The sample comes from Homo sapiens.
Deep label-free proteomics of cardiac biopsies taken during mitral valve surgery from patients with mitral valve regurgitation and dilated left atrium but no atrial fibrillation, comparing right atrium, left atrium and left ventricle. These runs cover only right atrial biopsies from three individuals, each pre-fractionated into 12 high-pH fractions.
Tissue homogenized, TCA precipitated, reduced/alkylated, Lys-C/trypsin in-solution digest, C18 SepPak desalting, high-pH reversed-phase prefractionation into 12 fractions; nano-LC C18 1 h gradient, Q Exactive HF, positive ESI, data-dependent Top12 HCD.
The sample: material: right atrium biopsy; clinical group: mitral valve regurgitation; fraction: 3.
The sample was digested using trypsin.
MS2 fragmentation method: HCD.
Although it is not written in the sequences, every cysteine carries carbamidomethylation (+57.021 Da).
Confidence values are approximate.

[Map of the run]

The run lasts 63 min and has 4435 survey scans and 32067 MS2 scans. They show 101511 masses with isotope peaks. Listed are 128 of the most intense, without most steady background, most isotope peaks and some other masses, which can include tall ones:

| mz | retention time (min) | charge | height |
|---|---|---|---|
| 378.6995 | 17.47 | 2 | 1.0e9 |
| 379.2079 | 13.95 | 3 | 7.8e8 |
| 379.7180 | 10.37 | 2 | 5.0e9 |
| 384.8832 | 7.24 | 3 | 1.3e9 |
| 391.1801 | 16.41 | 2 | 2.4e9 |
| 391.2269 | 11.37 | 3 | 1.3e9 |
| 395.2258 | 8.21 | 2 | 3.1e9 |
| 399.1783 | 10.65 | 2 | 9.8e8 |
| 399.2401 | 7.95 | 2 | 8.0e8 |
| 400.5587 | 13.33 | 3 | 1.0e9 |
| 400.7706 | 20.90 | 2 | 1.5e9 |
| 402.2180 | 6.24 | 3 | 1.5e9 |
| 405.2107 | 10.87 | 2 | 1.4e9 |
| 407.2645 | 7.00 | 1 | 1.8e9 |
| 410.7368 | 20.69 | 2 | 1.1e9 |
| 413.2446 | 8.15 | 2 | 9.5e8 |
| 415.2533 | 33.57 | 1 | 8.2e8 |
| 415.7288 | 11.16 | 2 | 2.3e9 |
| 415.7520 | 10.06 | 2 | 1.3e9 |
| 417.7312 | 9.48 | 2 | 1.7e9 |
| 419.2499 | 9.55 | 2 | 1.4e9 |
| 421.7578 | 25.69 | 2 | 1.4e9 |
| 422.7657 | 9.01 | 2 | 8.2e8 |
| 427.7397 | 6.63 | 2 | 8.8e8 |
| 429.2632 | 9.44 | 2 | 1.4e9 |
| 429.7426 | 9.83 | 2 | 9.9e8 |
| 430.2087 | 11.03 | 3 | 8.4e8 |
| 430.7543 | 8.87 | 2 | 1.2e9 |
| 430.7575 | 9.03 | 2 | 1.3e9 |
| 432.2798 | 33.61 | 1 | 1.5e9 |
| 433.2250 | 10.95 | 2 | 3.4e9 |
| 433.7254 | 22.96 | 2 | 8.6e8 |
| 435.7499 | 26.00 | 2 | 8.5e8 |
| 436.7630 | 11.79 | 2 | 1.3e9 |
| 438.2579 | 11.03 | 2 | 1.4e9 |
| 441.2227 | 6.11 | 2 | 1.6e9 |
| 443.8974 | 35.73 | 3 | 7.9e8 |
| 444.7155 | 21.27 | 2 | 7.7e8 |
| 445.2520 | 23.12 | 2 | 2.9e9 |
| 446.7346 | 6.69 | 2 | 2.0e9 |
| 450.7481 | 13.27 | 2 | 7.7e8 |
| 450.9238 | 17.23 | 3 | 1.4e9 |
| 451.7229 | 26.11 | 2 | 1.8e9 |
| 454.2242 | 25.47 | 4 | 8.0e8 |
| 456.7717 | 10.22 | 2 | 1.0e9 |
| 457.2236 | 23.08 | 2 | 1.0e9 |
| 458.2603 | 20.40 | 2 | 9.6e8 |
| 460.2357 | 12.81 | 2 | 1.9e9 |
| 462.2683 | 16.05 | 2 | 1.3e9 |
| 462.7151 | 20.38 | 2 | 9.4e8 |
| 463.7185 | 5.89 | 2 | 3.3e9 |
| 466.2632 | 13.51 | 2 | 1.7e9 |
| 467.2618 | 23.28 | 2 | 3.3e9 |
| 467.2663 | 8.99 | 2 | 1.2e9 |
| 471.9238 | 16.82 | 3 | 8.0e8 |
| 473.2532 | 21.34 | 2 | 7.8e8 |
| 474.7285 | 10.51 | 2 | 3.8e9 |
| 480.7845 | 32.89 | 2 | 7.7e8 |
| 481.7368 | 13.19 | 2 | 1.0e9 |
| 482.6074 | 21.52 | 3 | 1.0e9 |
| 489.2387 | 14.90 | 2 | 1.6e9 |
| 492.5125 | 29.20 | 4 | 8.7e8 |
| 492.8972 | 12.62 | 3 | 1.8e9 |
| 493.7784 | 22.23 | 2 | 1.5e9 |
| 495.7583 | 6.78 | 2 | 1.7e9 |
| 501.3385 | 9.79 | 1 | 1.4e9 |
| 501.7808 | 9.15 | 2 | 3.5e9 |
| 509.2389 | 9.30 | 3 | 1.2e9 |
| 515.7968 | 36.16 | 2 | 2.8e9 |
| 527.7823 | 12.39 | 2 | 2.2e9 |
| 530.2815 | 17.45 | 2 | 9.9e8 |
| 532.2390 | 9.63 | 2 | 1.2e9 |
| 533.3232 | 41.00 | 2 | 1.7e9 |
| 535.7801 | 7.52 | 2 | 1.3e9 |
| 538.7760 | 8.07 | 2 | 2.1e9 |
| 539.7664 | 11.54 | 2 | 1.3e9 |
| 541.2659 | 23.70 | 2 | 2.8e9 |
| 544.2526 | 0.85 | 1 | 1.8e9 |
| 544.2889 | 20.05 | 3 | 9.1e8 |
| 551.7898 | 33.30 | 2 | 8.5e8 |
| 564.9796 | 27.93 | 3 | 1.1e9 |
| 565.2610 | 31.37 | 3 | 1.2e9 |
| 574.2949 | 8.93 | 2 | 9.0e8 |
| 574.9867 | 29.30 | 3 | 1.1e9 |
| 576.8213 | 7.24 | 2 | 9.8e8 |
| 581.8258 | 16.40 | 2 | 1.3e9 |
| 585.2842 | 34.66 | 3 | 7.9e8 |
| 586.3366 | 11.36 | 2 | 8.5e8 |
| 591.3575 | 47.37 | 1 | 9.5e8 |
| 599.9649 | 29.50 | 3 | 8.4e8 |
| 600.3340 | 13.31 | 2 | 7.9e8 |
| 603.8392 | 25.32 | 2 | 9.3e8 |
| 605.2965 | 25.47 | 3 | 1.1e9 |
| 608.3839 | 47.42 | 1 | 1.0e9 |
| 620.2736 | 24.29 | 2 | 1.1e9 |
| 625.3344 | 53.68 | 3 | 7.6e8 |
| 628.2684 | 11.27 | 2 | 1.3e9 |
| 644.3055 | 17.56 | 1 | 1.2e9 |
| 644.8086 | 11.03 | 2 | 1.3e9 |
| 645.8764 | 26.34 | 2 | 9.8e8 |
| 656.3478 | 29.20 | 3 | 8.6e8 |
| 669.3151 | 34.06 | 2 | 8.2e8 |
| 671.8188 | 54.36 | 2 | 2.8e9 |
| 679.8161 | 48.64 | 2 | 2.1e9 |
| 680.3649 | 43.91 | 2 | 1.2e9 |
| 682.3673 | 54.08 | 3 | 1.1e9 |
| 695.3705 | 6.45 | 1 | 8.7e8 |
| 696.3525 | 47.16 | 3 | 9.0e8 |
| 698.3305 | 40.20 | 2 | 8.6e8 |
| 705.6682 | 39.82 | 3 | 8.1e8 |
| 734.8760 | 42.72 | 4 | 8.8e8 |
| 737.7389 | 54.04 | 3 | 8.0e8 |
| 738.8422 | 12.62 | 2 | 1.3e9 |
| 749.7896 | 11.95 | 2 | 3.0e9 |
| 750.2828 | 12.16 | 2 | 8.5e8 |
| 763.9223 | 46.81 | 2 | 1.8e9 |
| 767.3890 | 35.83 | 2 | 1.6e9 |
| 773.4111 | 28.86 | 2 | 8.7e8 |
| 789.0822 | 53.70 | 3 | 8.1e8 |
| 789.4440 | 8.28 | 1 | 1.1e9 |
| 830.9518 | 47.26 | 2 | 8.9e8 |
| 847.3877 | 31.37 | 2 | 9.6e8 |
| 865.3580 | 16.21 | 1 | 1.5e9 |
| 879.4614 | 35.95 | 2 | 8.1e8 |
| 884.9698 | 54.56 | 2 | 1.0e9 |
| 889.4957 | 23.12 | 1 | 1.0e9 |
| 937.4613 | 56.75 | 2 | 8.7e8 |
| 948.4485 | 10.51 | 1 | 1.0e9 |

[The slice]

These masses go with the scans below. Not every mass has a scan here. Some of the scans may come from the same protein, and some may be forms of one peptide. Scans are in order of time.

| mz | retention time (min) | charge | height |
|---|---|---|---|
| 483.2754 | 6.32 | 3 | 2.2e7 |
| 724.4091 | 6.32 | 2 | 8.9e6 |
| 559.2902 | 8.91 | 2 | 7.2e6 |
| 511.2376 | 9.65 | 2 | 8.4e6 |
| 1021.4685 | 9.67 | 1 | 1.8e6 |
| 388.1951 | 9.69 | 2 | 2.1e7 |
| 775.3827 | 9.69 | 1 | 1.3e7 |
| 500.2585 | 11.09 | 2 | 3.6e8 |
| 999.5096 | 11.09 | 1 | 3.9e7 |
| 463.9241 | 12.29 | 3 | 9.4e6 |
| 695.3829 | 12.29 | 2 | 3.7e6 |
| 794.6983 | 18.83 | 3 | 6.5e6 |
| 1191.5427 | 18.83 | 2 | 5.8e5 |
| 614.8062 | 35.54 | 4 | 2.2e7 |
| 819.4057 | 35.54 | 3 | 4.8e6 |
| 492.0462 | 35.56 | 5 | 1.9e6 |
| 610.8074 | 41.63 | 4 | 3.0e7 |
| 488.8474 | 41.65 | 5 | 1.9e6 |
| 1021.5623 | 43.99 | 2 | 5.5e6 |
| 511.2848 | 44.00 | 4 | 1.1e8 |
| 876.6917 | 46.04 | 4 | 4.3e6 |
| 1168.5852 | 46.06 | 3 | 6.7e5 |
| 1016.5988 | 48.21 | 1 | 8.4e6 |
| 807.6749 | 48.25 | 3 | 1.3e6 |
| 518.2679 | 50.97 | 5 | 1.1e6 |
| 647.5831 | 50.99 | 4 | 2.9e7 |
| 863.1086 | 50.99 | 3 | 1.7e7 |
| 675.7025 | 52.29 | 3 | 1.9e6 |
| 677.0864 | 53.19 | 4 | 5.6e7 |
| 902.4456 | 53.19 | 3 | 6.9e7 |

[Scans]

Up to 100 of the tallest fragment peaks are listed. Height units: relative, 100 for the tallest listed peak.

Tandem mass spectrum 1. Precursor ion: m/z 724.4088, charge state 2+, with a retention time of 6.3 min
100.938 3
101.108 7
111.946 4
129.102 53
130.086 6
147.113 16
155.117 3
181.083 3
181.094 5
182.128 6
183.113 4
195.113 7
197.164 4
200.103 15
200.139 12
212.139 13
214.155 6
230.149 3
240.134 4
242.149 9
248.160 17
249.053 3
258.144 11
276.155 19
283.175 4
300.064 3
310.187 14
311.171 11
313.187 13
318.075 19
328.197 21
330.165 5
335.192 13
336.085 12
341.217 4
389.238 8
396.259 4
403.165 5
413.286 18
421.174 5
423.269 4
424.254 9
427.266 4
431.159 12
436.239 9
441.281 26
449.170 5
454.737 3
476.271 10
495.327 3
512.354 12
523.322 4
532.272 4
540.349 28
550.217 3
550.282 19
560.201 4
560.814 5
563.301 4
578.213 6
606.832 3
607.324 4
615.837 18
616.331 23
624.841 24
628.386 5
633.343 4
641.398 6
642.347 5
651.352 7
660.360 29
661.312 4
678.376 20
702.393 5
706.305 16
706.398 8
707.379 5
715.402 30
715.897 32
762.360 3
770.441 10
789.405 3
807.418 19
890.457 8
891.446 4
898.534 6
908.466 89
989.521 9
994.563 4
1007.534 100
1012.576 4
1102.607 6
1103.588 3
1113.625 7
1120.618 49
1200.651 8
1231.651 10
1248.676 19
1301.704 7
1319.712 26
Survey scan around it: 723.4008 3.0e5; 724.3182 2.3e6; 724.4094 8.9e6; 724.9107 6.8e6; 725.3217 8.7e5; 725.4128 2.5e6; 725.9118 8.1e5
Fragment assignments: 147.11 = y1+ +K; 248.16 = y2+ +T; 335.19 = y3+ +S; 436.24 = y4+ +T; 550.28 = y5+ +N; 678.38 = y6+ +K; 807.42 = y7+ +E; 908.47 = y8+ +T; 454.74 = y8++; 1007.53 = y9+ +V; 1120.62 = y10+ +I; 560.81 = y10++; 1248.68 = y11+ +Q; 624.84 = y11++; 1319.71 = y12+ +A; 660.36 = y12++; 200.14 = b2+ +KA; 328.20 = b3+ +Q; 441.28 = b4+ +I; 540.35 = b5+ +V; 641.40 = b6+ +T; 770.44 = b7+ +E; 898.53 = b8+ +K; 1012.58 = b9+ +N; 1113.63 = b10+ +T; 1200.65 = b11+ +S; 1301.70 = b12+ +T; 651.35 = b12++; 129.10 = y1-H2O+; 130.09 = y1-NH3+; 230.15 = y2-H2O+; 532.27 = y5-H2O+; 789.41 = y7-H2O+; 890.46 = y8-H2O+; 891.45 = y8-NH3+; 989.52 = y9-H2O+; 1102.61 = y10-H2O+; 1103.59 = y10-NH3+; 1231.65 = y11-NH3+; 615.84 = y11-H2O++; 616.33 = y11-NH3++; 182.13 = b2-H2O+; 183.11 = b2-NH3+; 310.19 = b3-H2O+; 311.17 = b3-NH3+; 423.27 = b4-H2O+; 424.25 = b4-NH3+; 523.32 = b5-NH3+; 994.56 = b9-H2O+; 642.35 = b12-H2O++; 101.11 = a1+; 413.29 = a4+; 512.35 = a5+; 715.40 = precursor-H2O++; 715.90 = precursor-NH3++; 200.10 = internal AQ; 214.16 = internal QI-CO; 240.13 = internal EK-H2O; 242.15 = internal QI; 258.14 = internal EK; 313.19 = internal AQI; 330.17 = internal VTE; 341.22 = internal QIV
Likeliest peptide: KAQIVTEKNTSTK
Estimated probability: 99%

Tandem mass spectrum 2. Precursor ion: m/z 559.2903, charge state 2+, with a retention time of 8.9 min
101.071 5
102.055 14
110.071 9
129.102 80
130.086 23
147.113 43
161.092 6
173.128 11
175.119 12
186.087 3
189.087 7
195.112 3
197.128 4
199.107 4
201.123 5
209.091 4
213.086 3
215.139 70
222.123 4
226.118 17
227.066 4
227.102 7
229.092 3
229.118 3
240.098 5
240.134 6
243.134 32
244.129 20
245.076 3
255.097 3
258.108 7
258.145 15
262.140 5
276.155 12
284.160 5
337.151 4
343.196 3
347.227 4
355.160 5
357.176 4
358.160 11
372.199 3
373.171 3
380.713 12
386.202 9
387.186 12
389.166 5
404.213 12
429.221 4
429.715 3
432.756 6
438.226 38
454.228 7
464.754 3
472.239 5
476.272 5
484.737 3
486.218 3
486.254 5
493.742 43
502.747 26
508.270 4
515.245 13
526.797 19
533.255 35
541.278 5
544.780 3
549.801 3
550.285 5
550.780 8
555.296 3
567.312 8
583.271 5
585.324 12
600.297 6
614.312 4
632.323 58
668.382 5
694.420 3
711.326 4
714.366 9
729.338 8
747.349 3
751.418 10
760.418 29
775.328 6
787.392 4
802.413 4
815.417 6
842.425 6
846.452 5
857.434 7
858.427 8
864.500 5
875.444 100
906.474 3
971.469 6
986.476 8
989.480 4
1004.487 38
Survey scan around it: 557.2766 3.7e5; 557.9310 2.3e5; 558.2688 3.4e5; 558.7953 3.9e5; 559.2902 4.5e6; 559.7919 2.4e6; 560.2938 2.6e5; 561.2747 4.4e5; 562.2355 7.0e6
Fragment assignments: 147.11 = y1+ +K; 276.16 = y2+ +E; 404.21 = y3+ +Q; 533.26 = y4+ +E; 632.32 = y5+ +V; 760.42 = y6+ +K; 380.71 = y6++; 875.44 = y7+ +D; 438.23 = y7++; 1004.49 = y8+ +E; 502.75 = y8++; 243.13 = b2+ +LE; 358.16 = b3+ +D; 486.25 = b4+ +K; 585.32 = b5+ +V; 714.37 = b6+ +E; 842.43 = b7+ +Q; 971.47 = b8+ +E; 129.10 = y1-H2O+; 130.09 = y1-NH3+; 258.15 = y2-H2O+; 386.20 = y3-H2O+; 387.19 = y3-NH3+; 515.25 = y4-H2O+; 614.31 = y5-H2O+; 372.20 = y6-NH3++; 857.43 = y7-H2O+; 429.22 = y7-H2O++; 429.72 = y7-NH3++; 986.48 = y8-H2O+; 493.74 = y8-H2O++; 567.31 = b5-H2O+; 284.16 = b5-H2O++; 215.14 = a2+; 550.29 = precursor-H2O++; 550.78 = precursor-NH3++; 201.12 = internal VE-CO; 227.07 = internal ED-H2O; 229.12 = internal VE; 240.10 = internal EQ-H2O; 244.13 = internal DK; 245.08 = internal ED; 258.11 = internal EQ; 343.20 = internal DKV; 355.16 = internal EDK-H2O; 357.18 = internal VEQ; 373.17 = internal EDK; 472.24 = internal EDKV; 486.22 = internal VEQE; 101.07 = imm Q; 102.06 = imm E
Likeliest peptide: LEDKVEQEK
Estimated probability: 99%

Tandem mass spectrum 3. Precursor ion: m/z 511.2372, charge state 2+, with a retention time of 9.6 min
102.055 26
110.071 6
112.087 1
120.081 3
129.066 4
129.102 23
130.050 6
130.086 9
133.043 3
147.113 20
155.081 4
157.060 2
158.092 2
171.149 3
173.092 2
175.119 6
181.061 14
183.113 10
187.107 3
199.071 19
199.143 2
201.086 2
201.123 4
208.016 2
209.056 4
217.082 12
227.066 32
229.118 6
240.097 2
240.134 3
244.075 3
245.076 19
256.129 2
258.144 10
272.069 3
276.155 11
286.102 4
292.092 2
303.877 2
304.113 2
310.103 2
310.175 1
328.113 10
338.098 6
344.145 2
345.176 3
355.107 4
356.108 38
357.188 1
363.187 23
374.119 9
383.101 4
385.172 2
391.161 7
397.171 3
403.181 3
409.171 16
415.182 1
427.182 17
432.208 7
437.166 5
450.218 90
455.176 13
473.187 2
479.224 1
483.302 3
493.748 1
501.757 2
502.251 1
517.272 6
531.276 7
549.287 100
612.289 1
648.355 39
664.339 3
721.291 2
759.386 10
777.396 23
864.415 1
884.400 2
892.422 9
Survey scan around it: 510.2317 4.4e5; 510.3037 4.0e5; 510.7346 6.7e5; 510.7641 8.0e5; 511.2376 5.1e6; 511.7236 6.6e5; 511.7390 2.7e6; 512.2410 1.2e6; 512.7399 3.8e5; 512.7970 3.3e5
Fragment assignments: 147.11 = y1+ +K; 276.16 = y2+ +E; 363.19 = y3+ +S; 450.22 = y4+ +S; 549.29 = y5+ +V; 648.36 = y6+ +V; 777.40 = y7+ +E; 892.42 = y8+ +D; 245.08 = b2+ +ED; 374.12 = b3+ +E; 473.19 = b4+ +V; 129.10 = y1-H2O+; 130.09 = y1-NH3+; 258.14 = y2-H2O+; 345.18 = y3-H2O+; 432.21 = y4-H2O+; 531.28 = y5-H2O+; 759.39 = y7-H2O+; 227.07 = b2-H2O+; 356.11 = b3-H2O+; 455.18 = b4-H2O+; 102.06 = a1+; 217.08 = a2+; 171.15 = internal VV-CO; 187.11 = internal VS; 199.14 = internal VV; 201.12 = internal EV-CO; 229.12 = internal EV; 286.10 = internal SSE-H2O; 304.11 = internal SSE; 344.15 = internal DEV; 403.18 = internal VSSE
Likeliest peptide: EDEVVSSEK
Estimated probability: 99%

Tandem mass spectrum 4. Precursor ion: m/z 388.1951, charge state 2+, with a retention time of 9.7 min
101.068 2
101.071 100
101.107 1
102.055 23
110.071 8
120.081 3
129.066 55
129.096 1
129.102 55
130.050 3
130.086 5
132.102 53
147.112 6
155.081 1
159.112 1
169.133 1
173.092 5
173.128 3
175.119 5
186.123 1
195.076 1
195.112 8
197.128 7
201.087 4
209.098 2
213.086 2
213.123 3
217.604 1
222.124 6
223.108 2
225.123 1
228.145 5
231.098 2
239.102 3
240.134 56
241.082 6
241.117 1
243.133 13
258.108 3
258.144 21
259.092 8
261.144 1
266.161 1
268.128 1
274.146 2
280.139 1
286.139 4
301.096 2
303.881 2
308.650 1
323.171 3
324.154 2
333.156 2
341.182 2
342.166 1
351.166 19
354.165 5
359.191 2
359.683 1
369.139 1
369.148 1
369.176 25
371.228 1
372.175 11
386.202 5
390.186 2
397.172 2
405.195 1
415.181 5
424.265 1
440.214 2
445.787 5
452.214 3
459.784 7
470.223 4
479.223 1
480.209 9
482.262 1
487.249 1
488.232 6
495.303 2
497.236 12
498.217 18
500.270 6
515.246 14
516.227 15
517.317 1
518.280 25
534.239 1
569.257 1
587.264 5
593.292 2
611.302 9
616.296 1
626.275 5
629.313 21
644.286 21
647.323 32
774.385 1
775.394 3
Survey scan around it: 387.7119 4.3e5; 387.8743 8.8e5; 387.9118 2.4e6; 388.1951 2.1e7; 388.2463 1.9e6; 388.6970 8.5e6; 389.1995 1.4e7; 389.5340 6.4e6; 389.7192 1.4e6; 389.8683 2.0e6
Fragment assignments: 132.10 = y1+ +L; 261.14 = y2+ +E; 390.19 = y3+ +E; 518.28 = y4+ +K; 647.32 = y5+ +E; 359.68 = y6++ +A; 129.07 = b2+ +GA; 258.11 = b3+ +E; 386.20 = b4+ +K; 515.25 = b5+ +E; 644.29 = b6+ +E; 243.13 = y2-H2O+; 372.18 = y3-H2O+; 500.27 = y4-H2O+; 629.31 = y5-H2O+; 369.18 = b4-NH3+; 497.24 = b5-H2O+; 498.22 = b5-NH3+; 626.28 = b6-H2O+; 101.07 = a2+; 487.25 = a5+; 616.30 = a6+; 173.09 = internal AE-CO; 201.09 = internal AE; 231.10 = internal EE-CO; 240.13 = internal EK-H2O; 241.08 = internal EE-H2O; 258.14 = internal EK; 259.09 = internal EE; 516.23 = internal EKEE; 101.11 = imm K; 102.06 = imm E
Likeliest peptide: GAEKEEL
Estimated probability: 99%

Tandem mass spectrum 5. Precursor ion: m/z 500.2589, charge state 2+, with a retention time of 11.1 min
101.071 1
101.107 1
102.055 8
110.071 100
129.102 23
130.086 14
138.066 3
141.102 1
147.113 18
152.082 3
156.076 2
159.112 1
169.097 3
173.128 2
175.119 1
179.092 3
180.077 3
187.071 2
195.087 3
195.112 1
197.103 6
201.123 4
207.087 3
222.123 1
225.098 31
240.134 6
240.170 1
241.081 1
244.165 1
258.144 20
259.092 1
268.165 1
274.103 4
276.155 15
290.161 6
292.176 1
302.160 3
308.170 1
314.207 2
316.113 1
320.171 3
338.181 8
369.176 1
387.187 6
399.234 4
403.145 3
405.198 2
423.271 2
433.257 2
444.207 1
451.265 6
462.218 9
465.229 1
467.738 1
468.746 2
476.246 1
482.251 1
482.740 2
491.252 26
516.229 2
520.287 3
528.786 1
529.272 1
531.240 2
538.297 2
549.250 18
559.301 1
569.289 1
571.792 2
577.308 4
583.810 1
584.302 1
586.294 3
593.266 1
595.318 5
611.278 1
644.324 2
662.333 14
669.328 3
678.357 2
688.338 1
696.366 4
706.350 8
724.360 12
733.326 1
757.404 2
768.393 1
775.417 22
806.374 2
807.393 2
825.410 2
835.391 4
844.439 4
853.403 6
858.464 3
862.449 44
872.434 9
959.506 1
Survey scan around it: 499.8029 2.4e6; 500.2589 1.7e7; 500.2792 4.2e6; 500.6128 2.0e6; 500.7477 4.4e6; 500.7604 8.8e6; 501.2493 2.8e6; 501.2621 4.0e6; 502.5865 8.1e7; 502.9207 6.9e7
Fragment assignments: 147.11 = y1+ +K; 276.16 = y2+ +E; 405.20 = y3+ +E; 462.22 = y4+ +G; 549.25 = y5+ +S; 662.33 = y6+ +L; 775.42 = y7+ +L; 862.45 = y8+ +S; 225.10 = b2+ +HS; 338.18 = b3+ +L; 451.27 = b4+ +L; 538.30 = b5+ +S; 595.32 = b6+ +G; 724.36 = b7+ +E; 853.40 = b8+ +E; 129.10 = y1-H2O+; 130.09 = y1-NH3+; 258.14 = y2-H2O+; 387.19 = y3-H2O+; 444.21 = y4-H2O+; 531.24 = y5-H2O+; 644.32 = y6-H2O+; 757.40 = y7-H2O+; 844.44 = y8-H2O+; 207.09 = b2-H2O+; 320.17 = b3-H2O+; 433.26 = b4-H2O+; 520.29 = b5-H2O+; 577.31 = b6-H2O+; 706.35 = b7-H2O+; 835.39 = b8-H2O+; 197.10 = a2+; 423.27 = a4+; 696.37 = a7+; 825.41 = a8+; 491.25 = precursor-H2O++; 173.13 = internal SL-CO; 187.07 = internal GE; 201.12 = internal SL; 241.08 = internal EE-H2O; 259.09 = internal EE; 274.10 = internal SGE; 314.21 = internal SLL; 316.11 = internal GEE; 403.15 = internal SGEE; 101.11 = imm K; 102.06 = imm E; 110.07 = imm H
Likeliest peptide: HSLLSGEEK
Estimated probability: 99%

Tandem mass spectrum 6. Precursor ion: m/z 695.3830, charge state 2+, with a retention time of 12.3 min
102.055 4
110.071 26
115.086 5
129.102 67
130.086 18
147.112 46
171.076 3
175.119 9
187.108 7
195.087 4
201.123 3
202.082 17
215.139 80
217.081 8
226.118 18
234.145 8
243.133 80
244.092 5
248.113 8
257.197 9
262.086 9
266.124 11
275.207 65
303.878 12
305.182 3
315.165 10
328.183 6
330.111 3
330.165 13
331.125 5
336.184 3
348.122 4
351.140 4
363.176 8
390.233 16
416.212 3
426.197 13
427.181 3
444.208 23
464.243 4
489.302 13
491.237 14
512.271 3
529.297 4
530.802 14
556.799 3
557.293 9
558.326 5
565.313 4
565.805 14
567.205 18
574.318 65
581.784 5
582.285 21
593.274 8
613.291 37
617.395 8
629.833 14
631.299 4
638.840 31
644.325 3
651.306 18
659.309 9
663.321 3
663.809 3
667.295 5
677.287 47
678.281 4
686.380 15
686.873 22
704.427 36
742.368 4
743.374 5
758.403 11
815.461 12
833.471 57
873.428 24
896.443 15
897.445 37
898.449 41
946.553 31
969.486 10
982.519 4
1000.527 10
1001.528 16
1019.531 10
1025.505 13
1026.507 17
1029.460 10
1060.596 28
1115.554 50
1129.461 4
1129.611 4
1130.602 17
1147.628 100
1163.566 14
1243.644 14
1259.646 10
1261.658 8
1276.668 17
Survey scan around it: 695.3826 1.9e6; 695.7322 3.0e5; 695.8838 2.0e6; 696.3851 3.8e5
Fragment assignments: 147.11 = y1+ +K; 275.21 = y2+ +K; 390.23 = y3+ +D; 489.30 = y4+ +V; 617.40 = y5+ +K; 704.43 = y6+ +S; 833.47 = y7+ +E; 946.55 = y8+ +L; 1060.60 = y9+ +N; 530.80 = y9++; 1147.63 = y10+ +S; 574.32 = y10++; 1276.67 = y11+ +E; 638.84 = y11++; 243.13 = b2+ +IE; 330.17 = b3+ +S; 444.21 = b4+ +N; 557.29 = b5+ +L; 1000.53 = b9+; 1115.55 = b10+ +D; 1243.64 = b11+ +K; 129.10 = y1-H2O+; 130.09 = y1-NH3+; 257.20 = y2-H2O+; 815.46 = y7-H2O+; 1129.61 = y10-H2O+; 1130.60 = y10-NH3+; 565.31 = y10-H2O++; 565.81 = y10-NH3++; 1259.65 = y11-NH3+; 629.83 = y11-H2O++; 426.20 = b4-H2O+; 427.18 = b4-NH3+; 982.52 = b9-H2O+; 215.14 = a2+; 416.21 = a4+; 529.30 = a5+; 686.38 = precursor-H2O++; 686.87 = precursor-NH3++; 202.08 = internal SN; 217.08 = internal ES; 315.17 = internal SNL; 331.13 = internal ESN; 102.06 = imm E
Likeliest peptide: IESNLESKVDKK
Estimated probability: 99%

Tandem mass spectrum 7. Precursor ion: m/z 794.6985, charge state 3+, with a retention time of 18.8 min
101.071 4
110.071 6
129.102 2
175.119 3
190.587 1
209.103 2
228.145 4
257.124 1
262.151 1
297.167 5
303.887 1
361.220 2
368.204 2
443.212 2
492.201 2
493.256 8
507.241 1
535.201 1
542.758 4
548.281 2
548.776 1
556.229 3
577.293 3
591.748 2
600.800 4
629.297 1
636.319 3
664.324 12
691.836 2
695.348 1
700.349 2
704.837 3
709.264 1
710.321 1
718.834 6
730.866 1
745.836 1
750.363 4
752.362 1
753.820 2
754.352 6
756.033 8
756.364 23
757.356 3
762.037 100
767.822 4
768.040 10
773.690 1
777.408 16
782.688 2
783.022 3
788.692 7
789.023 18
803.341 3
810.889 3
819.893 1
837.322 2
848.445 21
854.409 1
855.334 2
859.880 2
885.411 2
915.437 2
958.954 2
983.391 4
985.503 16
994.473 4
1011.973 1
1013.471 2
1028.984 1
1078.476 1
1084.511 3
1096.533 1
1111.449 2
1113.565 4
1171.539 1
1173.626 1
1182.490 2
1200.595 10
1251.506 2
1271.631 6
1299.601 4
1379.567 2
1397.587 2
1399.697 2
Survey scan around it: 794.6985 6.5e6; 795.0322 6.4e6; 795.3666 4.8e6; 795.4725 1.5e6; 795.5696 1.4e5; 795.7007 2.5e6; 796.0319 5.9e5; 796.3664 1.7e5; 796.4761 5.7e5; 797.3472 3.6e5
Fragment assignments: 175.12 = y1+ +R; 262.15 = y2+ +S; 361.22 = y3+ +V; 577.29 = y5+ +SE; 664.32 = y6+ +S; 777.41 = y7+ +L; 848.45 = y8+ +A; 985.50 = y9+ +H; 493.26 = y9++; 1113.57 = y10+ +Q; 1200.60 = y11+ +S; 600.80 = y11++; 1271.63 = y12+ +A; 636.32 = y12++; 1399.70 = y13+ +Q; 700.35 = y13++; 915.44 = y17++; 958.95 = y18++ +S; 994.47 = y19++ +A; 228.15 = b2+ +RA; 855.33 = b8+; 983.39 = b9+ +Q; 492.20 = b9++; 1111.45 = b10+ +Q; 556.23 = b10++; 1182.49 = b11+ +A; 591.75 = b11++; 1397.59 = b13+ +SQ; 767.82 = b14++ +H; 803.34 = b15++ +A; 859.88 = b16++ +L; 1096.53 = y10-NH3+; 548.28 = y10-H2O++; 548.78 = y10-NH3++; 691.84 = y13-NH3++; 819.89 = y15-NH3++; 1028.98 = y20-H3PO4++; 297.17 = b3-H3PO4+; 368.20 = b4-H3PO4+; 535.20 = b5-H2O+; 629.30 = b7-H3PO4+; 709.26 = b7-H2O+; 757.36 = b8-H3PO4+; 837.32 = b8-H2O+; 885.41 = b9-H3PO4+; 443.21 = b9-H3PO4++; 1013.47 = b10-H3PO4+; 507.24 = b10-H3PO4++; 1084.51 = b11-H3PO4+; 542.76 = b11-H3PO4++; 1171.54 = b12-H3PO4+; 1251.51 = b12-H2O+; 1299.60 = b13-H3PO4+; 1379.57 = b13-H2O+; 718.83 = b14-H3PO4++; 754.35 = b15-H3PO4++; 810.89 = b16-H3PO4++; 854.41 = b17-H3PO4++; 1011.97 = b20-H3PO4++; 762.04 = precursor-H3PO4+++; 788.69 = precursor-H2O+++; 789.02 = precursor-NH3+++; 209.10 = internal HA; 257.12 = internal QQ; 101.07 = imm Q; 110.07 = imm H
Likeliest peptide: RAS(+79.97)ASSSQQQASQHALSSEVSR
Estimated probability: 99%

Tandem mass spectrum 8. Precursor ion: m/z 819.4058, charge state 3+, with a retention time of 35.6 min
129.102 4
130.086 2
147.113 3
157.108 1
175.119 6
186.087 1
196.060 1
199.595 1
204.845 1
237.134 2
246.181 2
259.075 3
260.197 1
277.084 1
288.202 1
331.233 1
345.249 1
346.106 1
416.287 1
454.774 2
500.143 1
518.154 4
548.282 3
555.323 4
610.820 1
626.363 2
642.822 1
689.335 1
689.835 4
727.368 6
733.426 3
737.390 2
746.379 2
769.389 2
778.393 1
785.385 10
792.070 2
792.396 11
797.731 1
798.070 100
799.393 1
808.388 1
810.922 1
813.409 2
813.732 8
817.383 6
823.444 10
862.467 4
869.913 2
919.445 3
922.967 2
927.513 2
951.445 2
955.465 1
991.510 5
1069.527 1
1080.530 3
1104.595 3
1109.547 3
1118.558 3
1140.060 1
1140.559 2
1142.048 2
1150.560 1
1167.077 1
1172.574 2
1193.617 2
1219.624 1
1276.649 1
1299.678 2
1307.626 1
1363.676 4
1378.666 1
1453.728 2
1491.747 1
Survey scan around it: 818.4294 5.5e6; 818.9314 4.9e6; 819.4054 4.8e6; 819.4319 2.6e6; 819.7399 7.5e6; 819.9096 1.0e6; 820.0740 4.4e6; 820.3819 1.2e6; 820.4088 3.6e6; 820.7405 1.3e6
Fragment assignments: 175.12 = y1+ +R; 548.28 = y4+ +PFE; 823.44 = y6+ +FK; 1172.57 = y9+ +YAD; 951.45 = y15++; 1150.56 = y19++; 555.32 = b5+; 626.36 = b6+ +A; 642.82 = b11++; 817.38 = b14++ +YAD; 157.11 = y1-H2O+; 919.45 = y15-CH4SO++; 1118.56 = y19-CH4SO++; 1142.05 = y19-NH3++; 808.39 = b14-H2O++; 798.07 = precursor-CH4SO+++; 813.41 = precursor-H2O+++; 813.73 = precursor-NH3+++
Likeliest peptide: RVAVEAPM(+15.99)REEYADFKPFER
Estimated probability: 90%
Another precursor seems to contribute: EM(+15.99)SGDLEEGM(+15.99)LAVVK, charge 2, m/z 820.38; its peaks: 147.11 = y1+; 246.18 = y2+; 277.08 = b2+; 345.25 = y3+; 416.29 = y4+; 733.43 = y7+; 862.47 = y8+; 991.51 = y9+; 1104.60 = y10+; 1219.62 = y11+; 1276.65 = y12+; 1363.68 = y13+

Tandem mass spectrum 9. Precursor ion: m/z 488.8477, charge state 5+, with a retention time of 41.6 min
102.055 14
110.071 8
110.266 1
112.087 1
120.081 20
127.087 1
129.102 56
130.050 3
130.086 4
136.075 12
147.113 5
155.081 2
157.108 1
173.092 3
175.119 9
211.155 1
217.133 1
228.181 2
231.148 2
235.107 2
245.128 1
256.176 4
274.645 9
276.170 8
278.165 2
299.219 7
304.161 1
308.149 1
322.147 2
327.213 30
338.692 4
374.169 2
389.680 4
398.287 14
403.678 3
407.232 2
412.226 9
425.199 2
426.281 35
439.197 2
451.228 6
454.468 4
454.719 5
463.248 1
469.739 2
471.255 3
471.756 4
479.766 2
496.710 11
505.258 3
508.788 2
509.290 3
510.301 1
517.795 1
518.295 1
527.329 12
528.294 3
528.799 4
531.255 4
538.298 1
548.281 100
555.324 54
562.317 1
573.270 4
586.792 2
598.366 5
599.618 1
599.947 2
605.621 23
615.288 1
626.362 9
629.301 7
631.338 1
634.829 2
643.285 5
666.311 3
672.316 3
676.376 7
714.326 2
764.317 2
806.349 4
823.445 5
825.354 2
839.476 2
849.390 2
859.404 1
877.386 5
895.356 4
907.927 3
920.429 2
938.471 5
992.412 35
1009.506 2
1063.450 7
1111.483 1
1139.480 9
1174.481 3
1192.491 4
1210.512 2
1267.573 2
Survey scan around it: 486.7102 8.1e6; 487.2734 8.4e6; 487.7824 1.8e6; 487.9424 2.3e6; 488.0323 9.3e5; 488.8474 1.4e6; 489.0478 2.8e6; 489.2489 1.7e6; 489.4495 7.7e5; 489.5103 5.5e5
Compared with scan 8, this peptide measures about 15.99 Da lighter. The peaks in common include scan 8's b5+, b6+, y1+, y4+ and y6+. Moved by the same mass, divided by the ion's charge: scan 8's b11++ to 634.83.
Fragment assignments: 175.12 = y1+ +R; 304.16 = y2+ +E; 451.23 = y3+ +F; 548.28 = y4+ +P; 274.65 = y4++; 676.38 = y5+ +K; 338.69 = y5++; 823.45 = y6+ +F; 412.23 = y6++; 938.47 = y7+ +D; 469.74 = y7++; 1009.51 = y8+ +A; 505.26 = y8++; 586.79 = y9++ +Y; 859.40 = y13++; 573.27 = y13+++; 907.93 = y14++ +P; 605.62 = y14+++; 629.30 = y15+++ +A; 672.32 = y16+++ +E; 256.18 = b2+ +RV; 327.21 = b3+ +A; 426.28 = b4+ +V; 555.32 = b5+ +E; 278.17 = b5++; 626.36 = b6+ +A; 634.83 = b11++; 157.11 = y1-H2O+; 531.26 = y4-NH3+; 120.08 = b2-NH3++; 538.30 = b5-NH3+; 228.18 = a2+; 299.22 = a3+; 398.29 = a4+; 527.33 = a5+; 598.37 = a6+; 217.13 = internal PF-CO; 235.11 = internal YA; 245.13 = internal PF; 276.17 = internal FK; 374.17 = internal PFE; 643.29 = internal PMREE; 806.35 = internal PMREEY; 102.06 = imm E; 112.09 = imm R-NH3; 136.08 = imm Y
Likeliest peptide: RVAVEAPMREEYADFKPFER
Estimated probability: 99%

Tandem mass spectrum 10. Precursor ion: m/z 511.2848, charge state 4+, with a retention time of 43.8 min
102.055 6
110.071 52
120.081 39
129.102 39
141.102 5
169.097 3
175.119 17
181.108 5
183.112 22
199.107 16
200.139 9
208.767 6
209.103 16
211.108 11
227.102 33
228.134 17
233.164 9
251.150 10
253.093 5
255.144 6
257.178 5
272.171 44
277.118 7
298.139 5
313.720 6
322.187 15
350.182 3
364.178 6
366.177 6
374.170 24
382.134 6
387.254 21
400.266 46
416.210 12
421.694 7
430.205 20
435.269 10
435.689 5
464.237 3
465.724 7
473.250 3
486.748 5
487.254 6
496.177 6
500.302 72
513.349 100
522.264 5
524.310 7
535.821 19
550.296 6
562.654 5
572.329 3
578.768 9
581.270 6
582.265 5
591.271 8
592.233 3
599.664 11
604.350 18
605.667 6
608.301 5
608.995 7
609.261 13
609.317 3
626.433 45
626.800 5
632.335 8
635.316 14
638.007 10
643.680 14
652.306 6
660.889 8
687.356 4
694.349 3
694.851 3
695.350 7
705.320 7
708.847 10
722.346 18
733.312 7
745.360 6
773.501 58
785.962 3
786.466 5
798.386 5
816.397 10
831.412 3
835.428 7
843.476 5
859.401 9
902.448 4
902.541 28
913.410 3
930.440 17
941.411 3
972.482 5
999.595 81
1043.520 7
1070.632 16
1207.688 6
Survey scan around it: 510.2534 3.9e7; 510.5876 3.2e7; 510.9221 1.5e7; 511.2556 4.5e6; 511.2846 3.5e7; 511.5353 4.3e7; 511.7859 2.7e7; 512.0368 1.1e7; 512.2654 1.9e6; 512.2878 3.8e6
Fragment assignments: 175.12 = y1+ +R; 272.17 = y2+ +P; 400.27 = y3+ +K; 513.35 = y4+ +I; 257.18 = y4++; 626.43 = y5+ +I; 313.72 = y5++; 773.50 = y6+ +F; 387.25 = y6++; 902.54 = y7+ +E; 999.60 = y8+ +P; 500.30 = y8++; 1070.63 = y9+ +A; 535.82 = y9++; 1207.69 = y10+ +H; 604.35 = y10++; 660.89 = y11++ +L; 785.96 = y13++ +HL; 524.31 = y13+++; 843.48 = y14++ +D; 562.65 = y14+++; 605.67 = y15+++ +E; 643.68 = y16+++ +N; 228.13 = b2+ +LN; 609.26 = b5+ +EDH; 722.35 = b6+ +L; 835.43 = b7+ +L; 972.48 = b8+ +H; 486.75 = b8++; 1043.52 = b9+ +A; 522.26 = b9++; 635.32 = b11++ +PE; 708.85 = b12++ +F; 255.14 = y2-NH3+; 211.11 = b2-NH3+; 592.23 = b5-NH3+; 705.32 = b6-NH3+; 626.80 = b11-NH3++; 200.14 = a2+; 581.27 = a5+; 694.35 = a6+; 141.10 = internal AP-CO; 169.10 = internal AP; 181.11 = internal HA-CO; 199.11 = internal PE-CO; 209.10 = internal HA; 227.10 = internal PE; 251.15 = internal HL; 253.09 = internal DH; 277.12 = internal EF; 298.14 = internal APE; 322.19 = internal LHA; 366.18 = internal DHL; 374.17 = internal PEF; 382.13 = internal EDH; 435.27 = internal LLHA; 487.25 = internal PEFI; 496.18 = internal NEDH; 102.06 = imm E; 110.07 = imm H; 120.08 = imm F; 786.47 = y13++ iso1
Likeliest peptide: LNEDHLLHAPEFIIKPR
Estimated probability: 99%

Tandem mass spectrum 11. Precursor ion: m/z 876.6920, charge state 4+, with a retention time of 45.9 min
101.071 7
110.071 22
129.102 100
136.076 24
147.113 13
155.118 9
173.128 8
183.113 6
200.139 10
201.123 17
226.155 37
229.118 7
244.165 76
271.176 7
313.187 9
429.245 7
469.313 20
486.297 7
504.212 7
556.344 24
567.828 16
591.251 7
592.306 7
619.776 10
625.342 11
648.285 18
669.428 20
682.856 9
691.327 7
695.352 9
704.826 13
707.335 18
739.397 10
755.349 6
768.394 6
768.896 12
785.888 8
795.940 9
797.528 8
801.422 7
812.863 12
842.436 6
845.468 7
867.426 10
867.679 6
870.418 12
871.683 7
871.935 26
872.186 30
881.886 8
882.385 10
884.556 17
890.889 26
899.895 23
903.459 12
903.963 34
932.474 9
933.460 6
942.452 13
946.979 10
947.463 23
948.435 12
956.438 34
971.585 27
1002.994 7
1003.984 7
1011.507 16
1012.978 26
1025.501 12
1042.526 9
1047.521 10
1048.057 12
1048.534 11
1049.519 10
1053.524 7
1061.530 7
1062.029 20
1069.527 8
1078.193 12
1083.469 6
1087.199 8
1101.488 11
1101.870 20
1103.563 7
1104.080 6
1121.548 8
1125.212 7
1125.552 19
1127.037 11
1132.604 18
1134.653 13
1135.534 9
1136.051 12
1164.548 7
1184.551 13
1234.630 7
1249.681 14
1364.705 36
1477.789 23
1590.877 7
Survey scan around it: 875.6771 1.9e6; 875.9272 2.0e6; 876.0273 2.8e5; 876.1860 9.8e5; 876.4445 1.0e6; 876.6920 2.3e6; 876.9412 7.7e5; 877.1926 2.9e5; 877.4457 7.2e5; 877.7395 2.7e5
Fragment assignments: 147.11 = y1+ +K; 244.17 = y2+ +P; 469.31 = y4+ +PK; 556.34 = y5+ +S; 669.43 = y6+ +L; 797.53 = y7+ +K; 884.56 = y8+ +S; 971.59 = y9+ +S; 486.30 = y9++; 1134.65 = y10+ +Y; 567.83 = y10++; 1249.68 = y11+ +D; 625.34 = y11++; 1364.71 = y12+ +D; 682.86 = y12++; 1477.79 = y13+ +L; 739.40 = y13++; 1590.88 = y14+ +L; 795.94 = y14++; 1132.60 = y21++; 932.47 = y26+++; 1125.21 = y32+++; 200.14 = b2+ +KA; 271.18 = b3+ +A; 429.25 = b5+ +SA; 592.31 = b6+ +Y; 707.34 = b7+ +D; 1101.49 = b11+; 619.78 = b12++ +H; 648.29 = b13++ +G; 704.83 = b14++ +L; 755.35 = b15++ +T; 812.86 = b16++ +D; 899.90 = b18++ +SS; 956.44 = b19++ +L; 1012.98 = b20++ +L; 1069.53 = b21++ +L; 1127.04 = b22++ +D; 1184.55 = b23++ +D; 129.10 = y1-H2O+; 226.16 = y2-H2O+; 183.11 = b2-NH3+; 1083.47 = b11-H2O+; 890.89 = b18-H2O++; 1003.98 = b20-H2O++; 871.68 = precursor-H2O++++; 871.94 = precursor-NH3++++; 173.13 = internal SL-CO; 201.12 = internal SL; 229.12 = internal LD; 313.19 = internal SPK; 110.07 = imm H; 136.08 = imm Y; 872.19 = precursor-NH3++++ iso1; 1125.55 = y32+++ iso1
Likeliest peptide: KAASAYDYGSSHGLTDSSLLLDDYSSKLSPKPK picked at isotope +2
Estimated probability: 99%

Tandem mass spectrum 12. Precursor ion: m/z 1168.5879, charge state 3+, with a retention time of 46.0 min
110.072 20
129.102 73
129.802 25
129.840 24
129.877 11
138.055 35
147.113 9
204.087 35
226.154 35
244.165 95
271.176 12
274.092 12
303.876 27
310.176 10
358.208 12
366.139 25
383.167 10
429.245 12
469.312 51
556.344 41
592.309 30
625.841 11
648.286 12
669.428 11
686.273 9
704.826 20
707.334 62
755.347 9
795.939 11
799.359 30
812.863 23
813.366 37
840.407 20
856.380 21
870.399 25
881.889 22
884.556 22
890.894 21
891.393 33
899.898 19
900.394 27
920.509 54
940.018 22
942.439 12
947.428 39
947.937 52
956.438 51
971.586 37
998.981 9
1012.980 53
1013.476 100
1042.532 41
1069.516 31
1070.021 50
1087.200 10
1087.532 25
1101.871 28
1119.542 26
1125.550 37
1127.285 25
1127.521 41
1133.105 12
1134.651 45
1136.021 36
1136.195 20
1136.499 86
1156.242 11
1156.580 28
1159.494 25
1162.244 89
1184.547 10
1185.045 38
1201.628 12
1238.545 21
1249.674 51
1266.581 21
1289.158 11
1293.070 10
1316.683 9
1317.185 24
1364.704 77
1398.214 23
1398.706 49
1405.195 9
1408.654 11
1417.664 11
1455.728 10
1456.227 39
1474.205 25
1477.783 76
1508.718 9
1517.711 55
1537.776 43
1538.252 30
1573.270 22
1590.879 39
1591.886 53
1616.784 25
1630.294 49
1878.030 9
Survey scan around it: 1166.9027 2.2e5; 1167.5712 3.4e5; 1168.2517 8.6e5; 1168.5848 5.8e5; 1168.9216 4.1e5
Fragment assignments: 147.11 = y1+ +K; 244.17 = y2+ +P; 469.31 = y4+ +PK; 556.34 = y5+ +S; 669.43 = y6+ +L; 884.56 = y8+ +SK; 971.59 = y9+ +S; 1134.65 = y10+ +Y; 1249.67 = y11+ +D; 1364.70 = y12+ +D; 1477.78 = y13+ +L; 1590.88 = y14+ +L; 795.94 = y14++; 1878.03 = y17+ +SSL; 1316.68 = y25++; 1398.21 = y26++ +Y; 1455.73 = y27++ +D; 271.18 = b3+ +KAA; 358.21 = b4+ +S; 429.25 = b5+ +A; 592.31 = b6+ +Y; 707.33 = b7+ +D; 870.40 = b8+ +Y; 1238.55 = b12+; 648.29 = b13++ +G; 1408.65 = b14+ +L; 704.83 = b14++; 755.35 = b15++ +T; 812.86 = b16++ +D; 856.38 = b17++ +S; 899.90 = b18++ +S; 956.44 = b19++ +L; 1012.98 = b20++ +L; 1069.52 = b21++ +L; 1184.55 = b23++ +DD; 129.10 = y1-H2O+; 226.15 = y2-H2O+; 890.89 = b18-H2O++; 947.43 = b19-H2O++; 1508.72 = b29-NH3++; 1162.24 = precursor-NH3+++; 110.07 = imm H; 813.37 = b16++ iso1; 891.39 = b18-H2O++ iso1; 900.39 = b18++ iso1; 947.94 = b19-H2O++ iso1; 1013.48 = b20++ iso1; 1070.02 = b21++ iso1; 1185.05 = b23++ iso1; 1317.19 = y25++ iso1; 1398.71 = y26++ iso1; 1456.23 = y27++ iso1; 1591.89 = y14+ iso1
Likeliest peptide: KAASAYDYGSSHGLTDSSLLLDDYSSKLSPKPK picked at isotope +2
Estimated probability: 99%

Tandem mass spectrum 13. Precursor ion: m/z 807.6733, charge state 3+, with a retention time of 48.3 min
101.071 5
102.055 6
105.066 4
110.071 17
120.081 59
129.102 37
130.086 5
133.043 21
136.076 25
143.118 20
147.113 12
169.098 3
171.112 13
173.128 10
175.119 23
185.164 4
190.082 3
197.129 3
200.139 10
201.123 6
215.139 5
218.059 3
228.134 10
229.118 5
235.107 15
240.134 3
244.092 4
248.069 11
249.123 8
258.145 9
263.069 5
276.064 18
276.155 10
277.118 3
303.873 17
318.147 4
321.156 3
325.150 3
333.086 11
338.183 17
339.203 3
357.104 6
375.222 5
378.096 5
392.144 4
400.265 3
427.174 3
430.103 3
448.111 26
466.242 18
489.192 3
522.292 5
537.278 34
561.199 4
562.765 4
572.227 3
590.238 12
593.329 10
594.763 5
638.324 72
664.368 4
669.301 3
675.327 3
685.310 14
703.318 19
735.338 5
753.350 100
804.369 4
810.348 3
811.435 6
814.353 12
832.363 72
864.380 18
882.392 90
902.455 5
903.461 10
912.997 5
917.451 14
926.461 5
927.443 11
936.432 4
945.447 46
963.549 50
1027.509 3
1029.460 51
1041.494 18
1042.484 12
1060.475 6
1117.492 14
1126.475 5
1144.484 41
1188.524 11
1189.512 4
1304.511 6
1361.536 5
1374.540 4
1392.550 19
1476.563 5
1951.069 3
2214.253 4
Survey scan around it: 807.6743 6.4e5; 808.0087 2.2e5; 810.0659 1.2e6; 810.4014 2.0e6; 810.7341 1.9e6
Fragment assignments: 175.12 = y1+ +R; 338.18 = y2+ +Y; 466.24 = y3+ +Q; 537.28 = y4+ +A; 638.32 = y5+ +T; 753.35 = y6+ +D; 882.39 = y7+ +E; 1029.46 = y8+ +F; 1144.48 = y9+ +D; 1304.51 = y10+ +C; 1361.54 = y11+ +G; 1476.56 = y12+ +N(+0.98); 489.19 = b4+; 590.24 = b5+ +T; 703.32 = b6+ +L; 832.36 = b7+ +E; 945.45 = b8+ +I; 1060.48 = b9+ +N(+0.98); 1117.49 = b10+ +G; 1392.55 = b12+ +CD; 321.16 = y2-NH3+; 735.34 = y6-H2O+; 864.38 = y7-H2O+; 1126.48 = y9-H2O+; 572.23 = b5-H2O+; 685.31 = b6-H2O+; 814.35 = b7-H2O+; 927.44 = b8-H2O+; 1374.54 = b12-H2O+; 675.33 = a6+; 804.37 = a7+; 917.45 = a8+; 197.13 = internal TL-H2O; 201.12 = internal IN(+0.98)-CO; 215.14 = internal TL; 218.06 = internal GC; 229.12 = internal IN(+0.98); 248.07 = internal CD-CO; 249.12 = internal FE-CO; 276.06 = internal CD; 277.12 = internal FE; 333.09 = internal N(+0.98)GC; 392.14 = internal DFE; 427.17 = internal GMHT; 448.11 = internal N(+0.98)GCD; 101.07 = imm Q; 102.06 = imm E; 110.07 = imm H; 120.08 = imm F; 133.04 = imm C(cam); 136.08 = imm Y
Likeliest peptide: YGMHTLEIN(+0.98)GCDFEDTAQYR
Estimated probability: 99%

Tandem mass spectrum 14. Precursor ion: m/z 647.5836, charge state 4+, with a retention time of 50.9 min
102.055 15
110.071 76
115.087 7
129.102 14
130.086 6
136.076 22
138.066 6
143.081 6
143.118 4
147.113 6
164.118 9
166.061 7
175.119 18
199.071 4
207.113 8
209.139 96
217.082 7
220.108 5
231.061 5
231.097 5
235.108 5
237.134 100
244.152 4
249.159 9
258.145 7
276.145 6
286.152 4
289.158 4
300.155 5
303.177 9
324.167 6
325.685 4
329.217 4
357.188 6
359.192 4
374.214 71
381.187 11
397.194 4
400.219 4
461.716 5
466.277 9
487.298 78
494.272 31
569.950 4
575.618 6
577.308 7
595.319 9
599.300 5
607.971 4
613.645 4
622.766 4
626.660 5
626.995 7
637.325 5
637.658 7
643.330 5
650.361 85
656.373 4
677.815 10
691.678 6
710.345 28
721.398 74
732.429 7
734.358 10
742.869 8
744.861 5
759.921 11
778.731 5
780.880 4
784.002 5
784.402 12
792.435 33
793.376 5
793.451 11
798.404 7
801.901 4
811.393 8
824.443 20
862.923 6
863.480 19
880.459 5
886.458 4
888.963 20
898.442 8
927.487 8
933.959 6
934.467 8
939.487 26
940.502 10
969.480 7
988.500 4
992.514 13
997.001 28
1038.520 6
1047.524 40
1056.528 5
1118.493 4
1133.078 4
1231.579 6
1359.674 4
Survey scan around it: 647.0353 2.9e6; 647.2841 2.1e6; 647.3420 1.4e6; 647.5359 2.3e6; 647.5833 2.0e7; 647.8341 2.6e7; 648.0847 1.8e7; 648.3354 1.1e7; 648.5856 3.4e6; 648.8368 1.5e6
Fragment assignments: 175.12 = y1+ +R; 303.18 = y2+ +Q; 374.21 = y3+ +A; 487.30 = y4+ +I; 244.15 = y4++; 650.36 = y5+ +Y; 325.69 = y5++; 721.40 = y6+ +A; 792.44 = y7+ +A; 992.51 = y9+ +EA; 759.92 = y13++; 824.44 = y14++ +E; 888.96 = y15++ +E; 939.49 = y16++ +T; 626.66 = y16+++; 997.00 = y17++ +D; 1047.52 = y18++ +T; 784.40 = y21+++ +SGI; 237.13 = b2+ +HV; 324.17 = b3+ +S; 381.19 = b4+ +G; 494.27 = b5+ +I; 595.32 = b6+ +T; 710.35 = b7+ +D; 811.39 = b8+ +T; 677.82 = b12++; 734.36 = b13++ +I; 798.40 = b14++ +K; 862.92 = b15++ +E; 575.62 = b15+++; 898.44 = b16++ +A; 599.30 = b16+++; 933.96 = b17++ +A; 969.48 = b18++ +A; 286.15 = y2-NH3+; 357.19 = y3-NH3+; 880.46 = y15-NH3++; 1038.52 = y18-H2O++; 577.31 = b6-H2O+; 289.16 = b6-H2O++; 793.38 = b8-H2O+; 397.19 = b8-H2O++; 461.72 = b9-H2O++; 209.14 = a2+; 466.28 = a5+; 643.33 = precursor-NH3++++; 115.09 = internal AA-CO; 143.08 = internal AA; 199.07 = internal TD-H2O; 207.11 = internal AY-CO; 217.08 = internal TD; 231.10 = internal TE; 235.11 = internal AY; 258.15 = internal KE; 359.19 = internal SGIT; 400.22 = internal KEAA; 102.06 = imm E; 110.07 = imm H; 136.08 = imm Y; 627.00 = y16+++ iso1; 934.47 = b17++ iso1
Likeliest peptide: HVSGITDTEEERIKEAAAYIAQR
Estimated probability: 99%

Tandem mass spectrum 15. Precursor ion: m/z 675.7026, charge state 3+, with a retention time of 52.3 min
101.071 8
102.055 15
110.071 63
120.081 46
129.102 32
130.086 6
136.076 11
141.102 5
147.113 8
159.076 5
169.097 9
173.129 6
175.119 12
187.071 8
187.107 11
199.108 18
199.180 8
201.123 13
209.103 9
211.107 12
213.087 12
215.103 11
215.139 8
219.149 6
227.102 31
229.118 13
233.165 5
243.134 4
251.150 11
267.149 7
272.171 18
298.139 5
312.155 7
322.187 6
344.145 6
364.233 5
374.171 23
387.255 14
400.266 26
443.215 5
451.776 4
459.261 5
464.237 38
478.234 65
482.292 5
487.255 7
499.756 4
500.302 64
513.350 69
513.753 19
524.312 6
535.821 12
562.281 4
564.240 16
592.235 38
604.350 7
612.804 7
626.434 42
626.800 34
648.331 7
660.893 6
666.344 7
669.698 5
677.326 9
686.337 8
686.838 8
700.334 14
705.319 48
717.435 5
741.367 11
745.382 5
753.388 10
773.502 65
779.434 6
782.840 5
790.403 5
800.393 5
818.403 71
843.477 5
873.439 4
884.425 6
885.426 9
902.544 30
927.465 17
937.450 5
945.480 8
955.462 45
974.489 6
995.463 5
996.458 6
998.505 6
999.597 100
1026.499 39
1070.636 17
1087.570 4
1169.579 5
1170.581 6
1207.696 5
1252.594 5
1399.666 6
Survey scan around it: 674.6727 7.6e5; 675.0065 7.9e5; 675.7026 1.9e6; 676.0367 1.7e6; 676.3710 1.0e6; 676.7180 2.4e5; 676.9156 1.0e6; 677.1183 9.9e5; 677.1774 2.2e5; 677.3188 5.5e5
Against scan 10, the neutral mass is about 17.02 Da lighter. Recurring here: that scan's y8+, y8++, y9+, y9++, y10+, y10++, y11++ and y14++. Moved by the same mass: that scan's b2+ to 211.11, b5+ to 592.24, b6+ to 705.32, b7+ to 818.40, b8+ to 955.46.
Fragment assignments: 175.12 = y1+ +R; 272.17 = y2+ +P; 400.27 = y3+ +K; 513.35 = y4+ +I; 626.43 = y5+ +I; 773.50 = y6+ +F; 387.26 = y6++; 902.54 = y7+ +E; 451.78 = y7++; 999.60 = y8+ +P; 500.30 = y8++; 1070.64 = y9+ +A; 535.82 = y9++; 1207.70 = y10+ +H; 604.35 = y10++; 660.89 = y11++ +L; 717.44 = y12++ +L; 843.48 = y14++ +DH; 211.11 = b2+ +LN(-17.03); 592.24 = b5+ +EDH; 705.32 = b6+ +L; 818.40 = b7+ +L; 955.46 = b8+ +H; 478.23 = b8++; 1026.50 = b9+ +A; 513.75 = b9++; 562.28 = b10++ +P; 1252.59 = b11+ +E; 626.80 = b11++; 1399.67 = b12+ +F; 700.33 = b12++; 800.39 = b7-H2O+; 937.45 = b8-H2O+; 312.16 = a3+; 564.24 = a5+; 677.33 = a6+; 790.40 = a7+; 927.47 = a8+; 998.51 = a9+; 669.70 = precursor-H2O+++; 141.10 = internal AP-CO; 169.10 = internal AP; 199.11 = internal PE-CO; 209.10 = internal HA; 227.10 = internal PE; 251.15 = internal HL; 298.14 = internal APE; 322.19 = internal LHA; 364.23 = internal HLL; 374.17 = internal PEF; 487.26 = internal PEFI; 102.06 = imm E; 110.07 = imm H; 120.08 = imm F
Likeliest peptide: LN(-17.03)EDHLLHAPEFIIKPR
Estimated probability: 75%

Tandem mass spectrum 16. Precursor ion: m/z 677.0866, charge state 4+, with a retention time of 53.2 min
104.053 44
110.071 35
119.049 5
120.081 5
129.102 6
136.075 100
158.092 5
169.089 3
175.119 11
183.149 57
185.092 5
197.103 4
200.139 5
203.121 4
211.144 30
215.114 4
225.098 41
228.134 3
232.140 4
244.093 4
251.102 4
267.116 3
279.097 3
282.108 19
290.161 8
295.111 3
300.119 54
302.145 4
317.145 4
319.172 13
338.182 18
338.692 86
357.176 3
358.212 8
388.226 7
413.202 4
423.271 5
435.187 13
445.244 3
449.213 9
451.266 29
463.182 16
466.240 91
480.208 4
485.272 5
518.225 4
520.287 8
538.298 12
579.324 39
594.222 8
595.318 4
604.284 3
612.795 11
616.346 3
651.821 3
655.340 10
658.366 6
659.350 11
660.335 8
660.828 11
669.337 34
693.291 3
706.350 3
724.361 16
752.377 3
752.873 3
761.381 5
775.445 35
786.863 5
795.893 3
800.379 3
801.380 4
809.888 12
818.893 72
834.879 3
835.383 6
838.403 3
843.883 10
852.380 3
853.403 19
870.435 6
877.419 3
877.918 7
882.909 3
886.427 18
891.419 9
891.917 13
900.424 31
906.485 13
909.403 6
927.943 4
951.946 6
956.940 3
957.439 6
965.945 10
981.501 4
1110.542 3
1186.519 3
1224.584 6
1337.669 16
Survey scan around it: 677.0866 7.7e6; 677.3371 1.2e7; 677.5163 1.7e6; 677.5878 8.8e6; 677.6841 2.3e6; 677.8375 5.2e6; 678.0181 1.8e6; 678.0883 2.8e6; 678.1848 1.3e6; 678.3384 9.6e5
Compared with scan 5, this peptide measures about 1705.81 Da heavier. Shared peaks include scan 5's b2+, b3+, b4+, b5+, b6+, b7+ and b8+.
Fragment assignments: 175.12 = y1+ +R; 232.14 = y2+ +G; 319.17 = y3+ +S; 466.24 = y4+ +F; 579.32 = y5+ +I; 338.69 = y6++ +P; 775.45 = y7+ +V; 388.23 = y7++; 906.49 = y8+ +M; 225.10 = b2+ +HS; 338.18 = b3+ +L; 451.27 = b4+ +L; 538.30 = b5+ +S; 595.32 = b6+ +G; 724.36 = b7+ +E; 853.40 = b8+ +E; 981.50 = b9+ +K; 1110.54 = b10+ +E; 1224.58 = b11+ +N; 612.80 = b11++; 1337.67 = b12+ +L; 669.34 = b12++; 761.38 = b14++ +PS; 818.89 = b15++ +D; 900.42 = b16++ +Y; 965.95 = b17++ +M; 158.09 = y1-NH3+; 215.11 = y2-NH3+; 302.15 = y3-NH3+; 449.21 = y4-NH3+; 658.37 = y6-H2O+; 659.35 = y6-NH3+; 520.29 = b5-H2O+; 706.35 = b7-H2O+; 604.28 = b11-NH3++; 660.34 = b12-H2O++; 660.83 = b12-NH3++; 752.38 = b14-H2O++; 752.87 = b14-NH3++; 809.89 = b15-H2O++; 891.42 = b16-H2O++; 891.92 = b16-NH3++; 956.94 = b17-H2O++; 957.44 = b17-NH3++; 197.10 = a2+; 423.27 = a4+; 183.15 = internal LP-CO; 185.09 = internal PS; 200.14 = internal NL-CO; 211.14 = internal LP; 228.13 = internal NL; 244.09 = internal EN; 251.10 = internal DY-CO; 267.12 = internal YM-CO; 279.10 = internal DY; 282.11 = internal PSD-H2O; 295.11 = internal YM; 300.12 = internal PSD; 357.18 = internal ENL; 358.21 = internal PIF; 413.20 = internal LPSD; 445.24 = internal PIFS; 463.18 = internal PSDY; 485.27 = internal KENL; 594.22 = internal PSDYM; 693.29 = internal PSDYMV; 104.05 = imm M; 110.07 = imm H; 120.08 = imm F; 136.08 = imm Y
Likeliest peptide: HSLLSGEEKENLPSDYMVPIFSGR
Estimated probability: 99%

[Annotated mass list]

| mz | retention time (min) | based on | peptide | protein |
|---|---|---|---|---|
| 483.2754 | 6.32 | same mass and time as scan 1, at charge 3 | KAQIVTEKNTSTK | RTN4 |
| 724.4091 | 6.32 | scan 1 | KAQIVTEKNTSTK | RTN4 |
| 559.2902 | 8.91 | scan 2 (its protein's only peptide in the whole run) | LEDKVEQEK | GIMAP4 (rests on one peptide) |
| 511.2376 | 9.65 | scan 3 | EDEVVSSEK | RTN4 |
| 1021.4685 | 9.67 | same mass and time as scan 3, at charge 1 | EDEVVSSEK | RTN4 |
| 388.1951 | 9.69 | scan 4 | GAEKEEL | ERP29 |
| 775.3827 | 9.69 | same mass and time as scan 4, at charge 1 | GAEKEEL | ERP29 |
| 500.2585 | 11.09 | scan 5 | HSLLSGEEK | MYOM1 |
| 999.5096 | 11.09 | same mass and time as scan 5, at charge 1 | HSLLSGEEK | MYOM1 |
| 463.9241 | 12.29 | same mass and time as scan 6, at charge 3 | IESNLESKVDKK | RTN4 |
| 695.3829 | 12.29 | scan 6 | IESNLESKVDKK | RTN4 |
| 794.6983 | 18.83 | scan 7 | RAS(+79.97)ASSSQQQASQHALSSEVSR | MYOM1 |
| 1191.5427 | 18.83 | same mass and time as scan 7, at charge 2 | RAS(+79.97)ASSSQQQASQHALSSEVSR | MYOM1 |
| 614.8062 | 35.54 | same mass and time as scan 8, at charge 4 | RVAVEAPM(+15.99)REEYADFKPFER | RTN4 |
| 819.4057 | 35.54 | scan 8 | RVAVEAPM(+15.99)REEYADFKPFER | RTN4 |
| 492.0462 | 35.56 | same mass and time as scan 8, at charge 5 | RVAVEAPM(+15.99)REEYADFKPFER | RTN4 |
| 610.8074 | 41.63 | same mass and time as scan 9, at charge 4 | RVAVEAPMREEYADFKPFER | RTN4 |
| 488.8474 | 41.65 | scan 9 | RVAVEAPMREEYADFKPFER | RTN4 |
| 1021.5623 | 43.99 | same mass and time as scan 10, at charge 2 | LNEDHLLHAPEFIIKPR | MYOM1 |
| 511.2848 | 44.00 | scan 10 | LNEDHLLHAPEFIIKPR | MYOM1 |
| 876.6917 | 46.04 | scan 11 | KAASAYDYGSSHGLTDSSLLLDDYSSKLSPKPK picked at isotope +2 | MYOM1 |
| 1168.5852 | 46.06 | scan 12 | KAASAYDYGSSHGLTDSSLLLDDYSSKLSPKPK picked at isotope +2 | MYOM1 |
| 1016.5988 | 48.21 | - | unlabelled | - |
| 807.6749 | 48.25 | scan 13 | YGMHTLEIN(+0.98)GCDFEDTAQYR | MYOM1 |
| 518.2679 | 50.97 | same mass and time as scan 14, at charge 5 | HVSGITDTEEERIKEAAAYIAQR | MYOM1 |
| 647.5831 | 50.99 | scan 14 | HVSGITDTEEERIKEAAAYIAQR | MYOM1 |
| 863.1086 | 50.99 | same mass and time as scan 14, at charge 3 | HVSGITDTEEERIKEAAAYIAQR | MYOM1 |
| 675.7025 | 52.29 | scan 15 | LN(-17.03)EDHLLHAPEFIIKPR (uncertain) | MYOM1, if the peptide is right |
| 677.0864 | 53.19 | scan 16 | HSLLSGEEKENLPSDYMVPIFSGR | MYOM1 |
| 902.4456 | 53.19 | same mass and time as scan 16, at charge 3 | HSLLSGEEKENLPSDYMVPIFSGR | MYOM1 |

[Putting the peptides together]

- Scans 1, 3, 6, 8 and 9: 4 peptides of Reticulon-4 (RTN4, Q9NQC3). These scans cover residues 356-364, 373-392, 412-423 and 501-513 of its 1192 residues.
- Scans 5, 7, 10, 11, 12, 13, 14 and 16: 7 peptides of Myomesin-1 (MYOM1, P52179). These scans cover residues 63-117, 121-144, 147-169, 268-284 and 332-351 of its 1685 residues. Scan 15 may belong here too.